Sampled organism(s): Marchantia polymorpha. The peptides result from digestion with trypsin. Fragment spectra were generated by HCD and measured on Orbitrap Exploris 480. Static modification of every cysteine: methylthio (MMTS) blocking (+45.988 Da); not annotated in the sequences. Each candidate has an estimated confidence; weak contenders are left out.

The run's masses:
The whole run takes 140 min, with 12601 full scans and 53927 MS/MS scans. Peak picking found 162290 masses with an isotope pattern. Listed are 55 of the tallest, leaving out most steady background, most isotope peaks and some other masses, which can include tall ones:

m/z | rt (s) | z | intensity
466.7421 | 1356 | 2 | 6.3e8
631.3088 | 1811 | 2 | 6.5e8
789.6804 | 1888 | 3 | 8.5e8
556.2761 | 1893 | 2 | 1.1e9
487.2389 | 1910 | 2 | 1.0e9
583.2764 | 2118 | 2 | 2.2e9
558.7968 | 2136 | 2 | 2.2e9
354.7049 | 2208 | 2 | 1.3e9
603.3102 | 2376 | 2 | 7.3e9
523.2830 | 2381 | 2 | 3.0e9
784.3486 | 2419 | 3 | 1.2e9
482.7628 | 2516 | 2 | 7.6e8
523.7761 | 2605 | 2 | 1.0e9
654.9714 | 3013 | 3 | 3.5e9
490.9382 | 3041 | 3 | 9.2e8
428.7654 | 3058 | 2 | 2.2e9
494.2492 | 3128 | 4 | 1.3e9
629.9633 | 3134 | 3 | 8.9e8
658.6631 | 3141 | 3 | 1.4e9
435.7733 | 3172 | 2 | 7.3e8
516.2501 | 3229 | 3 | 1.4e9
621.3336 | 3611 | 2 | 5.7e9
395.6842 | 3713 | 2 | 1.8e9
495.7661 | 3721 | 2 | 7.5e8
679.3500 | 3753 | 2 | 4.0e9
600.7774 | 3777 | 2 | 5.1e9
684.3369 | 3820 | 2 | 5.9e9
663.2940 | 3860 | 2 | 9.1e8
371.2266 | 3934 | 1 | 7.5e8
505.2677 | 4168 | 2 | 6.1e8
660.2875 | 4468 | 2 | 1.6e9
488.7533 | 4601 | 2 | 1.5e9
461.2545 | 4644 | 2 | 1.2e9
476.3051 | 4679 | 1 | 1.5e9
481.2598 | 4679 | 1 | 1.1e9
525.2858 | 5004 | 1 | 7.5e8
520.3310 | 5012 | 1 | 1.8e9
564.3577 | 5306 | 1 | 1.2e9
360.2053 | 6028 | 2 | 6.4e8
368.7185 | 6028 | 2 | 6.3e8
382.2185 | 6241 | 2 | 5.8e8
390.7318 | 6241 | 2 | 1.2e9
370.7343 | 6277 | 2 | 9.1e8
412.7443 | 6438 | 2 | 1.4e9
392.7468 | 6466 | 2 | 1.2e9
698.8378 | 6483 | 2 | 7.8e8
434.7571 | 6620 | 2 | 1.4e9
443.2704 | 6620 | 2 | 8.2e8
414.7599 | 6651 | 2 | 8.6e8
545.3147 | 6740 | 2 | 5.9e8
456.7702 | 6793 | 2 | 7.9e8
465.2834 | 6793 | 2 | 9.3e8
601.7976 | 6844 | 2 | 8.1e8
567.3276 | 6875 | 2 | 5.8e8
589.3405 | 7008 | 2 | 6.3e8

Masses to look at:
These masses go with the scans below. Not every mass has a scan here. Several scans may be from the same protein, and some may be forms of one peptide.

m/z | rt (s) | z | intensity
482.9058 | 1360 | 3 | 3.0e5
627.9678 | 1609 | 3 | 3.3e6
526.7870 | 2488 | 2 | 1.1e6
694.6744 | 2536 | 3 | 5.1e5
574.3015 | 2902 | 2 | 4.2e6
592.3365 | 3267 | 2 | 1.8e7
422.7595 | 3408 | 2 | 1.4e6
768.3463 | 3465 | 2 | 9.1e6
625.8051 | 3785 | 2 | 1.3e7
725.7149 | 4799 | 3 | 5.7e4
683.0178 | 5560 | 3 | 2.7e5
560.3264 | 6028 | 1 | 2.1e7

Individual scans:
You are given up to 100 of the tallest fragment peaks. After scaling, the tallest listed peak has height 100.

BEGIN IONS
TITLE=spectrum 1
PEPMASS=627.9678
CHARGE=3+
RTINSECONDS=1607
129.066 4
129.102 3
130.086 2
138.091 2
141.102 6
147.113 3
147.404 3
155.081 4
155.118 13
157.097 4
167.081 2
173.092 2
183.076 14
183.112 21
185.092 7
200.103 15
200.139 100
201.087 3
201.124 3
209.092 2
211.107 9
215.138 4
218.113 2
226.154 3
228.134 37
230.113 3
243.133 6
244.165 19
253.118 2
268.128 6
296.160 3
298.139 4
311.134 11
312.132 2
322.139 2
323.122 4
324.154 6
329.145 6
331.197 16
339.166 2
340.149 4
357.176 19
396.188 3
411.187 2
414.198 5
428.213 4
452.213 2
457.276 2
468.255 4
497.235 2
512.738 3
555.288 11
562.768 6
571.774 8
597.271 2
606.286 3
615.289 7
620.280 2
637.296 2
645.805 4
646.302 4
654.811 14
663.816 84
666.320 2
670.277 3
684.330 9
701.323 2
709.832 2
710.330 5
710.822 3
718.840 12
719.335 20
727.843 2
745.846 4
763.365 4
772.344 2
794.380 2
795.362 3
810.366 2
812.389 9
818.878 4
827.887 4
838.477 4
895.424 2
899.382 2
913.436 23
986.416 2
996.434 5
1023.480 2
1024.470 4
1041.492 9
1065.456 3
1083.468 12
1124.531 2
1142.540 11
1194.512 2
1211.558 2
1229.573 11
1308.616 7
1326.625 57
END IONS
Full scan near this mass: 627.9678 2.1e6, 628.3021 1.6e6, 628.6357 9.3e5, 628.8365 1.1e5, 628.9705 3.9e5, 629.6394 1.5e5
Plausible peptides:
* NLEAQPSTQTQESHSPK - almost certain
Source protein: ABC transporter B family member 20 (AXG93_4542s1500, A0A176W0R0)
What each peak is:
- 129.102: y(1)-H2O
- 130.086: y(1)-NH3
- 147.113: y(1)
- 157.097: y(3)-H2O^2+
- 167.081: int PS-H2O
- 173.092: int EA-CO
- 183.076: int EA-H2O
- 185.092: int PS
- 200.103: int AQ
- 200.139: a(2)
- 201.087: int EA
- 211.107: b(2)-NH3
- 215.138: int LE-CO
- 226.154: y(2)-H2O
- 228.134: b(2)
- 230.113: int TQ
- 243.133: int LE
- 244.165: y(2)
- 311.134: int EAQ-H2O
- 312.132: int SHS
- 329.145: int EAQ
- 331.197: y(3)
- 339.166: b(3)-H2O
- 340.149: b(3)-NH3
- 357.176: b(3)
- 411.187: b(4)-NH3
- 414.198: int QPST
- 428.213: b(4)
- 468.255: y(4)
- 512.738: y(9)-NH3^2+
- 555.288: y(5)
- 562.768: y(10)-H2O^2+
- 571.774: y(10)^2+
- 606.286: y(11)-H2O^2+
- 615.289: y(11)^2+
- 654.811: y(12)-H2O^2+
- 663.816: y(12)^2+
- 666.320: y(6)-H2O
- 684.330: y(6)
- 718.840: y(13)-H2O^2+
- 719.335: y(13)-NH3^2+
- 727.843: y(13)^2+
- 763.365: y(14)^2+
- 794.380: y(7)-H2O
- 795.362: y(7)-NH3
- 812.389: y(7)
- 818.878: y(15)-H2O^2+
- 827.887: y(15)^2+
- 895.424: y(8)-H2O
- 913.436: y(8)
- 1023.480: y(9)-H2O
- 1024.470: y(9)-NH3
- 1041.492: y(9)
- 1124.531: y(10)-H2O
- 1142.540: y(10)
- 1211.558: y(11)-H2O
- 1229.573: y(11)
- 1308.616: y(12)-H2O
- 1326.625: y(12)

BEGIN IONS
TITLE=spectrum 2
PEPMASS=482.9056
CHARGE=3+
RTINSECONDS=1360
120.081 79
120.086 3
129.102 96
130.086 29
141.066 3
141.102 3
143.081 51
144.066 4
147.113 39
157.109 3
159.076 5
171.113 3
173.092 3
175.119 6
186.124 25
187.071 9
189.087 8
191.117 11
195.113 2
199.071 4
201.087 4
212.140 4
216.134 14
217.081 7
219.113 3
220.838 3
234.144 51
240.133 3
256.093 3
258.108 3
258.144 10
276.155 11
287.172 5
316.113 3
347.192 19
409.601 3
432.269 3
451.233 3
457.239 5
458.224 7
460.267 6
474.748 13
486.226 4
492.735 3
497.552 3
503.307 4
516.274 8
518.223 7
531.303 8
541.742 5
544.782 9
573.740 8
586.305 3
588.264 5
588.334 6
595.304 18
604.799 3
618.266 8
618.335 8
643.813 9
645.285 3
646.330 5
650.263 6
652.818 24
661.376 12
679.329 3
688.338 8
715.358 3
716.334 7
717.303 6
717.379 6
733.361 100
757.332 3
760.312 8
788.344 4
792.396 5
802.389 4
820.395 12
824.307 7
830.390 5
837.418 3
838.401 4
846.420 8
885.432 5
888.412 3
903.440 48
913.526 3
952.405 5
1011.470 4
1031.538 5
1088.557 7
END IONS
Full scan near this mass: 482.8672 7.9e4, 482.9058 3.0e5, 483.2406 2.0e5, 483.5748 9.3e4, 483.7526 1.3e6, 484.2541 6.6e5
Plausible peptides:
* AADTGKGEELQAEK - almost certain
Source protein: Uncharacterized protein (Mp_1g17980, A0AAF6ARE0)
What each peak is:
- 129.102: y(1)-H2O
- 130.086: y(1)-NH3
- 143.081: b(2)
- 147.113: y(1)
- 258.108: b(3)
- 258.144: y(2)-H2O
- 276.155: y(2)
- 287.172: int TGK
- 316.113: int GEE
- 347.192: y(3)
- 457.239: y(4)-H2O
- 458.224: y(4)-NH3
- 516.274: y(9)^2+
- 544.782: y(10)^2+
- 586.305: y(11)-H2O^2+
- 588.334: y(5)
- 595.304: y(11)^2+
- 643.813: y(12)-H2O^2+
- 652.818: y(12)^2+
- 679.329: y(13)-H2O^2+
- 688.338: y(13)^2+
- 717.379: y(6)
- 846.420: y(7)
- 885.432: y(8)-H2O
- 903.440: y(8)
- 1031.538: y(9)
- 1088.557: y(10)
Probably mixed in: RGFVASDSK [z=2] - y(2) 234.144, b(4) 460.267, b(5) 531.303, b(6) 618.335, b(7) 733.361, b(8) 820.395

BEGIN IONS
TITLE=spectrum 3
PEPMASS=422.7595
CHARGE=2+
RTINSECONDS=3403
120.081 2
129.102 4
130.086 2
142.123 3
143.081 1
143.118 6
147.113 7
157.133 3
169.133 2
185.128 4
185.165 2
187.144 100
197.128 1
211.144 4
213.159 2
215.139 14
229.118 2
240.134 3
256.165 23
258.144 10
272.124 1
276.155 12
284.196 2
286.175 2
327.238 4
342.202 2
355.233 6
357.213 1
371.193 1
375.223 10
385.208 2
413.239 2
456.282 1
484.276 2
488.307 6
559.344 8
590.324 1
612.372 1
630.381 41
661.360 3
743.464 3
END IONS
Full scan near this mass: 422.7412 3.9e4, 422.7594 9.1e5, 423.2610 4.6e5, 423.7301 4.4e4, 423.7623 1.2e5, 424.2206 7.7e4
Plausible peptides:
* TLAALVEK - almost certain
Source protein: PCI domain-containing protein (AXG93_4170s1120, A0A176VMY3)
What each peak is:
- 129.102: y(1)-H2O
- 130.086: y(1)-NH3
- 143.081: int AA
- 147.113: y(1)
- 157.133: int LA-CO
- 185.128: int LA
- 185.165: int LV-CO
- 187.144: a(2)
- 197.128: b(2)-H2O
- 213.159: int LV
- 215.139: b(2)
- 229.118: int VE
- 256.165: int LAA
- 258.144: y(2)-H2O
- 276.155: y(2)
- 284.196: int ALV
- 286.175: b(3)
- 342.202: int LVE
- 355.233: int AALV
- 357.213: b(4)
- 375.223: y(3)
- 413.239: int ALVE
- 488.307: y(4)
- 559.344: y(5)
- 612.372: y(6)-H2O
- 630.381: y(6)
- 743.464: y(7)

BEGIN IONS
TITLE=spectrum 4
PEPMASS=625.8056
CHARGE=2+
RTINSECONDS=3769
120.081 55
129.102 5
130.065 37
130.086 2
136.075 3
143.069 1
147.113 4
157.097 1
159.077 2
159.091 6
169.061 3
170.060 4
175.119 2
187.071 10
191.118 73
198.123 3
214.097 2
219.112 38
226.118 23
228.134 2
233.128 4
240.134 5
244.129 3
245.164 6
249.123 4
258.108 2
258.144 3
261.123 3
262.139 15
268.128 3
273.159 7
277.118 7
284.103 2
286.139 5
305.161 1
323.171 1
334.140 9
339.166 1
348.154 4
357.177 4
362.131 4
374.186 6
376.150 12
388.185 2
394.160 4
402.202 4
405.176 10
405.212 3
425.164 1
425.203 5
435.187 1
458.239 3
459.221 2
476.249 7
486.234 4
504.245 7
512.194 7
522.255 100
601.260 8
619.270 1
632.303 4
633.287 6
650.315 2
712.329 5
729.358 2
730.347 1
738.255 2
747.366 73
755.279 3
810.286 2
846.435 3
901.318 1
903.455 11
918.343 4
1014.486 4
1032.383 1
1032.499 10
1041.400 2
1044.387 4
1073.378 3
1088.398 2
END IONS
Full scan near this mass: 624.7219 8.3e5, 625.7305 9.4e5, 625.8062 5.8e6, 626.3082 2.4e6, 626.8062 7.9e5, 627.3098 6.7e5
Plausible peptides:
* AFEGVPQPYDK - almost certain
Source protein: Ribosomal protein L13a (AXG93_1193s1060, A0A176WL93)
What each peak is:
- 120.081: immonium F
- 129.102: y(1)-H2O
- 130.086: y(1)-NH3
- 136.075: immonium Y
- 147.113: y(1)
- 157.097: int GV
- 159.077: int EG-CO
- 169.061: int EG-H2O
- 187.071: int EG
- 191.118: a(2)
- 198.123: int PQ-CO
- 219.112: b(2)
- 226.118: int PQ
- 233.128: int PY-CO
- 244.129: y(2)-H2O
- 249.123: int FE-CO
- 261.123: int PY
- 262.139: y(2)
- 268.128: int EGV-H2O
- 277.118: int FE
- 286.139: int EGV
- 323.171: int PQP
- 334.140: int FEG
- 348.154: b(3)
- 374.186: y(6)^2+
- 376.150: int PYD
- 405.176: b(4)
- 425.203: y(3)
- 476.249: a(5)
- 486.234: b(5)-H2O
- 504.245: b(5)
- 522.255: y(4)
- 601.260: int PQPYD
- 632.303: y(5)-H2O
- 633.287: y(5)-NH3
- 650.315: y(5)
- 712.329: b(7)-NH3
- 729.358: b(7)
- 730.347: y(6)-NH3
- 747.366: y(6)
- 846.435: y(7)
- 903.455: y(8)
- 1014.486: y(9)-H2O
- 1032.499: y(9)

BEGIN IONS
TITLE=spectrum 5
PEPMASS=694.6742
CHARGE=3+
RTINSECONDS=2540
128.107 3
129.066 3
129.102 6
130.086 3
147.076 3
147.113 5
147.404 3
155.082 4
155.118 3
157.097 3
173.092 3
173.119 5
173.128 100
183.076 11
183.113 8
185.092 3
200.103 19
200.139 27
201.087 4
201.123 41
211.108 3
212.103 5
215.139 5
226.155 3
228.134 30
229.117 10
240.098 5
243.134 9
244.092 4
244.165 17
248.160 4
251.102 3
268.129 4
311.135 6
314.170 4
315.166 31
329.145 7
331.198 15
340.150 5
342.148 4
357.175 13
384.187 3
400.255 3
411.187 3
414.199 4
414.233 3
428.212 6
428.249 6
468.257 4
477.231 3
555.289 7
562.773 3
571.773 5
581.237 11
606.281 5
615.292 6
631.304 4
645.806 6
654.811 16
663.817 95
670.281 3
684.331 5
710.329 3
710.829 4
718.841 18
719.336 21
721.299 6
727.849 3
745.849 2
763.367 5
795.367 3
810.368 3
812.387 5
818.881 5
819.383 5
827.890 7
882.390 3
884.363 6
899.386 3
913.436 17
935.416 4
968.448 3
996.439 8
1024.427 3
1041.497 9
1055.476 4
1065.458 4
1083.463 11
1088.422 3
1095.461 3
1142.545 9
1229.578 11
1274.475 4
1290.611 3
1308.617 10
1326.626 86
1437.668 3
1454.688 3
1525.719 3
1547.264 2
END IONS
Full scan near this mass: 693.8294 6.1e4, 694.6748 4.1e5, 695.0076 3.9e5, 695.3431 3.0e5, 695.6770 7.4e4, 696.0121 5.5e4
Compared with scan 1, this peptide measures about 200.12 Da heavier. Shared peaks include scan 1's y(10)^2+, y(11), y(11)^2+, y(12), y(12)^2+, y(13)^2+, y(14)^2+ and y(15)^2+. Moved by the same mass: scan 1's b(2) to 428.249 (b(4) here).
Plausible peptides:
* SLNLEAQPSTQTQESHSPK - almost certain
Source protein: ABC transporter B family member 20 (AXG93_4542s1500, A0A176W0R0)
What each peak is:
- 129.102: y(1)-H2O
- 130.086: y(1)-NH3
- 147.113: y(1)
- 157.097: y(3)-H2O^2+
- 173.092: int EA-CO
- 173.128: a(2)
- 183.076: int EA-H2O
- 183.113: b(2)-H2O
- 185.092: int PS
- 200.103: int AQ
- 200.139: int LN-CO
- 201.087: int EA
- 201.123: b(2)
- 215.139: int LE-CO
- 226.155: y(2)-H2O
- 228.134: int LN
- 243.134: int LE
- 244.165: y(2)
- 311.135: int EAQ-H2O
- 314.170: y(3)-NH3
- 315.166: b(3)
- 329.145: int EAQ
- 331.198: y(3)
- 357.175: int NLE
- 384.187: int AQPS
- 400.255: a(4)
- 414.199: int QPST
- 428.212: int NLEA
- 428.249: b(4)
- 468.257: y(4)
- 555.289: y(5)
- 562.773: y(10)-H2O^2+
- 571.773: y(10)^2+
- 606.281: y(11)-H2O^2+
- 615.292: y(11)^2+
- 654.811: y(12)-H2O^2+
- 663.817: y(12)^2+
- 684.331: y(6)
- 718.841: y(13)-H2O^2+
- 719.336: y(13)-NH3^2+
- 727.849: y(13)^2+
- 763.367: y(14)^2+
- 795.367: y(7)-NH3
- 812.387: y(7)
- 818.881: y(15)-H2O^2+
- 819.383: y(15)-NH3^2+
- 827.890: y(15)^2+
- 913.436: y(8)
- 968.448: b(18)^2+
- 1041.497: y(9)
- 1142.545: y(10)
- 1229.578: y(11)
- 1308.617: y(12)-H2O
- 1326.626: y(12)
- 1437.668: y(13)-NH3
- 1454.688: y(13)
- 1525.719: y(14)

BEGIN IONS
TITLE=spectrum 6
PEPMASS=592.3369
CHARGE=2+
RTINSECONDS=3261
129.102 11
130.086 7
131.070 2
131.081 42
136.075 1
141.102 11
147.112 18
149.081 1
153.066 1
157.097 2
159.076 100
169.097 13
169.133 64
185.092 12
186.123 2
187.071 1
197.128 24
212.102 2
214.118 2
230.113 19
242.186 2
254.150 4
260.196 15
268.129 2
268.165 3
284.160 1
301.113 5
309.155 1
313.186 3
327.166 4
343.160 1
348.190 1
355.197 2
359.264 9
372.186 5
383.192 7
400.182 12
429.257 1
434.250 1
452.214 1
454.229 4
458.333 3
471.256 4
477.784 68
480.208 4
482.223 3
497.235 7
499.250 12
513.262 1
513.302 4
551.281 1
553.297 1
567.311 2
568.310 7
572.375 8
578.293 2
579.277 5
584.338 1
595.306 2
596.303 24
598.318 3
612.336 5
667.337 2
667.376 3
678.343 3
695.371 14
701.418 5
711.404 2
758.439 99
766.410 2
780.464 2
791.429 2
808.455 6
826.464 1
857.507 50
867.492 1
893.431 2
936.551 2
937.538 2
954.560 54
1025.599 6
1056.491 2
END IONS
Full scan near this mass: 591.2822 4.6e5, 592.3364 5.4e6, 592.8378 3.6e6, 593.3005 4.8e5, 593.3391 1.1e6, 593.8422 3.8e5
Plausible peptides:
* SAAPVGENVVLK - almost certain
Source protein: Uncharacterized protein (AXG93_2167s1190, A0A176W438)
What each peak is:
- 129.102: y(1)-H2O
- 130.086: y(1)-NH3
- 131.081: a(2)
- 141.102: int AP-CO
- 147.112: y(1)
- 157.097: int VG
- 159.076: b(2)
- 169.097: int AP
- 169.133: int PV-CO
- 186.123: int NV-CO
- 187.071: int GE
- 197.128: int PV
- 212.102: b(3)-H2O
- 214.118: int NV
- 230.113: b(3)
- 242.186: y(2)-H2O
- 254.150: int PVG
- 260.196: y(2)
- 268.165: int APV
- 301.113: int GEN
- 309.155: b(4)-H2O
- 313.186: int NVV
- 327.166: b(4)
- 343.160: int ENV
- 359.264: y(3)
- 383.192: int PVGE
- 400.182: int VGEN
- 429.257: y(8)^2+
- 458.333: y(4)
- 477.784: y(9)^2+
- 497.235: int PVGEN
- 513.302: y(10)^2+
- 572.375: y(5)
- 596.303: int PVGENV
- 701.418: y(6)
- 758.439: y(7)
- 857.507: y(8)
- 936.551: y(9)-H2O
- 937.538: y(9)-NH3
- 954.560: y(9)
- 1025.599: y(10)

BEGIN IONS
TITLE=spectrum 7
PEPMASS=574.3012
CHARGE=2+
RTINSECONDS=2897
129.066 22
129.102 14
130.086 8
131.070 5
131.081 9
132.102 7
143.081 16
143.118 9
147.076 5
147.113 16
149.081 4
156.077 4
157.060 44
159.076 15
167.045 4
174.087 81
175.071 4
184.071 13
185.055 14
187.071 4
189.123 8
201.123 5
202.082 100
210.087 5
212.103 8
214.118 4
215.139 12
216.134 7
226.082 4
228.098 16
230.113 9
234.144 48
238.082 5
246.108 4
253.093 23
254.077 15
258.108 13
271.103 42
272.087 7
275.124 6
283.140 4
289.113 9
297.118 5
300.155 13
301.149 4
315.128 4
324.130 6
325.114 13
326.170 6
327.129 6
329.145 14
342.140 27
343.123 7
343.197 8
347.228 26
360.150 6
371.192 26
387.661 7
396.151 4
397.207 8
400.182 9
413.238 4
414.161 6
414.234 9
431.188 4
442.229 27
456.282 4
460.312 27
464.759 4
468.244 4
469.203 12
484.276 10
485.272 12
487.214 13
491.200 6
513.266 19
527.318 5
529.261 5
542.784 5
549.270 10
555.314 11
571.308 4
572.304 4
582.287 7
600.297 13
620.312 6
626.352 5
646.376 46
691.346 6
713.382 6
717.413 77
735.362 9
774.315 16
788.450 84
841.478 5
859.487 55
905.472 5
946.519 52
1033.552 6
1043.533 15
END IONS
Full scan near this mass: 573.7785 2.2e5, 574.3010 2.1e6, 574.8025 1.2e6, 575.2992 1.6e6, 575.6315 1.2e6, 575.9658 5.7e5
Plausible peptides:
* NSSAAAADLISK - almost certain
Source protein: Uncharacterized protein (AXG93_2167s1190, A0A176W438)
What each peak is:
- 129.102: y(1)-H2O
- 130.086: y(1)-NH3
- 131.081: int SA-CO
- 143.081: int AA
- 147.076: int SS-CO
- 147.113: y(1)
- 157.060: int SS-H2O
- 159.076: int SA
- 174.087: a(2)
- 175.071: int SS
- 184.071: b(2)-H2O
- 185.055: b(2)-NH3
- 187.071: int AD
- 201.123: int IS
- 202.082: b(2)
- 212.103: int SAA-H2O
- 214.118: int AAA
- 216.134: y(2)-H2O
- 228.098: int SSA-H2O
- 230.113: int SAA
- 234.144: y(2)
- 246.108: int SSA
- 258.108: int AAD
- 271.103: b(3)-H2O
- 272.087: b(3)-NH3
- 289.113: b(3)
- 300.155: int ADL
- 301.149: int SAAA
- 329.145: int AAAD
- 342.140: b(4)-H2O
- 343.123: b(4)-NH3
- 347.228: y(3)
- 360.150: b(4)
- 371.192: int AADL
- 413.238: int ADLI
- 414.161: b(5)-NH3
- 431.188: b(5)
- 460.312: y(4)
- 464.759: y(10)-H2O^2+
- 646.376: y(6)
- 717.413: y(7)
- 788.450: y(8)
- 841.478: y(9)-H2O
- 859.487: y(9)
- 946.519: y(10)
- 1033.552: y(11)

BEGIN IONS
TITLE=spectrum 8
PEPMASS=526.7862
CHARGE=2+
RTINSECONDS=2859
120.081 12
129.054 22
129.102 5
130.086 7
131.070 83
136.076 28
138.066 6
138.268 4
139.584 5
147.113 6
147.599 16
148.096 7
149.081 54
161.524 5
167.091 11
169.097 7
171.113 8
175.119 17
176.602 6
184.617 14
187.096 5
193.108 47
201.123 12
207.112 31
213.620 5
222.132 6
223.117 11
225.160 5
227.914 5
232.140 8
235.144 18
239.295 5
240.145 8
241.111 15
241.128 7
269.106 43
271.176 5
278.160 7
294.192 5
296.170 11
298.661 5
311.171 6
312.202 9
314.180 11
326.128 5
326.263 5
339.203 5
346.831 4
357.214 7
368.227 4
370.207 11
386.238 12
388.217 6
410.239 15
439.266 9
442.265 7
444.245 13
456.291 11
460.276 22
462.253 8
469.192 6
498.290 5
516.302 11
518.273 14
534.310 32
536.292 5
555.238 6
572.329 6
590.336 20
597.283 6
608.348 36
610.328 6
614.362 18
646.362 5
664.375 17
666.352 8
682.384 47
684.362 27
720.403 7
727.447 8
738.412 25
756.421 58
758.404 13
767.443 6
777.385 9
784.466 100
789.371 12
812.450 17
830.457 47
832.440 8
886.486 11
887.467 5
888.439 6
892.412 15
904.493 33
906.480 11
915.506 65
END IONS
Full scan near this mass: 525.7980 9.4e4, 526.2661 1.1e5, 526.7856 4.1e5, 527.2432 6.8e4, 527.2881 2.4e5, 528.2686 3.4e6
Plausible peptides:
* HMGLSAPAIR - almost certain
Source protein: ABC transporter B family member 20 (AXG93_4542s1500, A0A176W0R0)
What each peak is:
- 175.119: y(1)
- 241.111: a(2)
- 269.106: b(2)
- 271.176: y(2)-NH3
- 326.128: b(3)
- 439.266: y(4)-NH3
- 456.291: y(4)
- 518.273: parent-NH3^2+
- 597.283: b(6)
- 614.362: y(6)
- 727.447: y(7)
- 767.443: y(8)-NH3
- 784.466: y(8)
- 915.506: y(9)

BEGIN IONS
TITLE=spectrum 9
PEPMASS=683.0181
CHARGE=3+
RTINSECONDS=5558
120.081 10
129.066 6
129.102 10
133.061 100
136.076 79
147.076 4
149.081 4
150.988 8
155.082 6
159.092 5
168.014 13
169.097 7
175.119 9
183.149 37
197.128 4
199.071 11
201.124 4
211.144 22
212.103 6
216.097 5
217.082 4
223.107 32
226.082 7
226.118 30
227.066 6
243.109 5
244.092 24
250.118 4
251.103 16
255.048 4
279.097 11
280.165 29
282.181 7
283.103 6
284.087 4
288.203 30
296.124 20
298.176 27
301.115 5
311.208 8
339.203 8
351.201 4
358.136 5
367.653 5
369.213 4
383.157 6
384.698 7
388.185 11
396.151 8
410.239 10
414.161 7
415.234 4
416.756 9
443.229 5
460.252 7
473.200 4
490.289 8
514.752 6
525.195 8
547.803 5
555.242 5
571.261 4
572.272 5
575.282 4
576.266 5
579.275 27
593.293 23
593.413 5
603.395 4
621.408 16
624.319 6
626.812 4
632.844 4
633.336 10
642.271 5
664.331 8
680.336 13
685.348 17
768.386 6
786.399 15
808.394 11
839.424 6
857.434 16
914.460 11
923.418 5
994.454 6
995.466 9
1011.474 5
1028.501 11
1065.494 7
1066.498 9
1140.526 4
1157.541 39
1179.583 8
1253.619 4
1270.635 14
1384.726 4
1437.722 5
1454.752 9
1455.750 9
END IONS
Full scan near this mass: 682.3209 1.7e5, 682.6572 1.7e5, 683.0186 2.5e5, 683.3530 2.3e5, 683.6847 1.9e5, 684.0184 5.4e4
Plausible peptides:
* KADEQLTAGNEILAPISYN - almost certain
Source protein: Ribosomal protein L13a (AXG93_1193s1060, A0A176WL93)
What each peak is:
- 129.066: int AG
- 133.061: y(1)
- 136.076: immonium Y
- 149.081: b(3)-H2O^2+
- 169.097: int AP
- 183.149: int PI-CO
- 201.124: int IS
- 211.144: int PI
- 216.097: int NE-CO
- 223.107: int SY-CO
- 226.082: int NE-H2O
- 243.109: int AGN
- 244.092: int NE
- 251.103: int SY
- 279.097: y(2)-NH3
- 280.165: int PIS-H2O
- 282.181: int LAP
- 283.103: int GNE-H2O
- 296.124: y(2)
- 298.176: int PIS
- 301.115: int GNE
- 369.213: int APIS
- 383.157: y(3)
- 384.698: b(7)-H2O^2+
- 514.752: b(10)^2+
- 555.242: b(5)-NH3
- 572.272: b(5)
- 575.282: y(5)-H2O
- 576.266: y(5)-NH3
- 579.275: b(11)^2+
- 593.293: y(5)
- 626.812: b(12)-H2O^2+
- 664.331: y(6)
- 685.348: b(6)
- 768.386: b(7)-H2O
- 786.399: b(7)
- 839.424: b(8)-H2O
- 857.434: b(8)
- 914.460: b(9)
- 1011.474: b(10)-NH3
- 1028.501: b(10)
- 1140.526: b(11)-NH3
- 1157.541: b(11)
- 1270.635: b(12)
- 1437.722: b(14)-NH3
- 1454.752: b(14)
- 1455.750: b(14) M+1

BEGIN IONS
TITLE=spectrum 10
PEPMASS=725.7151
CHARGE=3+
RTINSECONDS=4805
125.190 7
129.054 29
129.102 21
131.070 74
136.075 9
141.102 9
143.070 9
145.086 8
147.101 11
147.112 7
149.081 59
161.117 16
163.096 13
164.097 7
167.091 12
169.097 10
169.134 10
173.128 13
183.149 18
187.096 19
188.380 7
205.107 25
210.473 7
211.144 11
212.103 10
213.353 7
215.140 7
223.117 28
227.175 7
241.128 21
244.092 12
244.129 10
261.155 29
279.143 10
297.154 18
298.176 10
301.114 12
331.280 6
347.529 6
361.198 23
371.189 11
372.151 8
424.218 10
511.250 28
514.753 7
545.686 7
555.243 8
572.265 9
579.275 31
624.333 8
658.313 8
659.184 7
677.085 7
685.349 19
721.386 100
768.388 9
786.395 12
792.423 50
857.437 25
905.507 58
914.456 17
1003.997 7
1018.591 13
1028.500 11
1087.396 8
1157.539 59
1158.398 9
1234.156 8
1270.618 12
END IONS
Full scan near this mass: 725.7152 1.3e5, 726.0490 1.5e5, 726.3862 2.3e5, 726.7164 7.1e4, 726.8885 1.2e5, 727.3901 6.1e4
Relative to scan 9, the neutral mass is about 128.09 Da heavier. The peaks in common include that scan's b(7), b(8), b(9), b(10), b(10)^2+, b(11), b(11)^2+ and b(12). Moved by the same mass: scan 9's y(1) to 261.155 (y(2) here), y(2) to 424.218 (y(3) here), y(3) to 511.250 (y(4) here), y(5) to 721.386 (y(6) here), y(6) to 792.423 (y(7) here).
Plausible peptides:
* KADEQLTAGNEILAPISYNK - almost certain
Source protein: Ribosomal protein L13a (AXG93_1193s1060, A0A176WL93)
What each peak is:
- 129.102: y(1)-H2O
- 136.075: immonium Y
- 141.102: int AP-CO
- 147.112: y(1)
- 149.081: b(3)-H2O^2+
- 169.097: int AP
- 183.149: int PI-CO
- 211.144: int PI
- 215.140: int LT
- 227.175: int IL
- 244.092: int NE
- 244.129: y(2)-NH3
- 261.155: y(2)
- 297.154: b(3)-H2O
- 298.176: int PIS
- 301.114: int GNE
- 361.198: y(6)^2+
- 371.189: int EQL
- 372.151: int AGNE
- 424.218: y(3)
- 511.250: y(4)
- 514.753: b(10)^2+
- 555.243: b(5)-NH3
- 572.265: b(5)
- 579.275: b(11)^2+
- 624.333: y(5)
- 685.349: b(6)
- 721.386: y(6)
- 768.388: b(7)-H2O
- 786.395: b(7)
- 792.423: y(7)
- 857.437: b(8)
- 905.507: y(8)
- 914.456: b(9)
- 1018.591: y(9)
- 1028.500: b(10)
- 1157.539: b(11)
- 1270.618: b(12)

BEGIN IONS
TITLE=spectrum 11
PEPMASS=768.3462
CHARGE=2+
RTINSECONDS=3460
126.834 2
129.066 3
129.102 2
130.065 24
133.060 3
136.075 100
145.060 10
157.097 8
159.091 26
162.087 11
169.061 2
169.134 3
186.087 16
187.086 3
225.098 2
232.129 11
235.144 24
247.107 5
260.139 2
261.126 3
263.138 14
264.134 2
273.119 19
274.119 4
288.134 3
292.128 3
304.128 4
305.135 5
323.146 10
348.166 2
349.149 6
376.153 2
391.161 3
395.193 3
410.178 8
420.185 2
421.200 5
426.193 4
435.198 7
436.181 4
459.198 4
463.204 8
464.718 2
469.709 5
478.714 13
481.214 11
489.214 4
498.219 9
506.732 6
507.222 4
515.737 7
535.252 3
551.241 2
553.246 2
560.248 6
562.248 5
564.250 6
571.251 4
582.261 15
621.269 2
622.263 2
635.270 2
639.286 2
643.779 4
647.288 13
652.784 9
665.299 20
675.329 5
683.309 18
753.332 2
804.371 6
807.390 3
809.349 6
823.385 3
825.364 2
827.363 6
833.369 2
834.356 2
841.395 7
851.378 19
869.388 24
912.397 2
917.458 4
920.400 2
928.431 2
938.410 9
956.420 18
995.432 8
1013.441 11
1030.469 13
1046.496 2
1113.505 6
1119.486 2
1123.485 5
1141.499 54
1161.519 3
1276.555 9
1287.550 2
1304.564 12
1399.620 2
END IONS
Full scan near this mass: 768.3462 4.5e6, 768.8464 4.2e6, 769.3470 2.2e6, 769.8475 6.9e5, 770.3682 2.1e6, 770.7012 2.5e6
Plausible peptides: no reliable match

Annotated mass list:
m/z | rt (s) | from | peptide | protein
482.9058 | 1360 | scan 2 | AADTGKGEELQAEK | Uncharacterized protein (A0AAF6ARE0)
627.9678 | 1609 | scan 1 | NLEAQPSTQTQESHSPK | ABC transporter B family member 20 (A0A176W0R0)
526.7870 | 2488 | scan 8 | HMGLSAPAIR | ABC transporter B family member 20 (A0A176W0R0)
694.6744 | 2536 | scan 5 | SLNLEAQPSTQTQESHSPK | ABC transporter B family member 20 (A0A176W0R0)
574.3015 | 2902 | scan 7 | NSSAAAADLISK | Uncharacterized protein (A0A176W438)
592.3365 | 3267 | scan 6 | SAAPVGENVVLK | Uncharacterized protein (A0A176W438)
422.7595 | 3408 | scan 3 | TLAALVEK | PCI domain-containing protein (A0A176VMY3)
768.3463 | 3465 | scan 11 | unassigned | -
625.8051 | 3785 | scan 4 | AFEGVPQPYDK | Ribosomal protein L13a (A0A176WL93)
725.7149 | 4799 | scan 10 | KADEQLTAGNEILAPISYNK | Ribosomal protein L13a (A0A176WL93)
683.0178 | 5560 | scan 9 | KADEQLTAGNEILAPISYN | Ribosomal protein L13a (A0A176WL93)
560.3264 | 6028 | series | probably an ethoxylated polymer, in a series 44.026 Da apart in neutral mass | -

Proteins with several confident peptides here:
- Scans 1, 5 and 8: 3 peptides of ABC transporter B family member 20 (AXG93_4542s1500, A0A176W0R0). These scans cover residues 730-739 and 751-769 of its 1451 residues.
- Scans 4, 9 and 10: 3 peptides of Ribosomal protein L13a (AXG93_1193s1060, A0A176WL93). These scans cover residues 79-89 and 159-178 of its 179 residues.
- Scans 6 and 7: 2 peptides of Uncharacterized protein (AXG93_2167s1190, A0A176W438). These scans cover residues 182-193 and 444-455 of its 502 residues.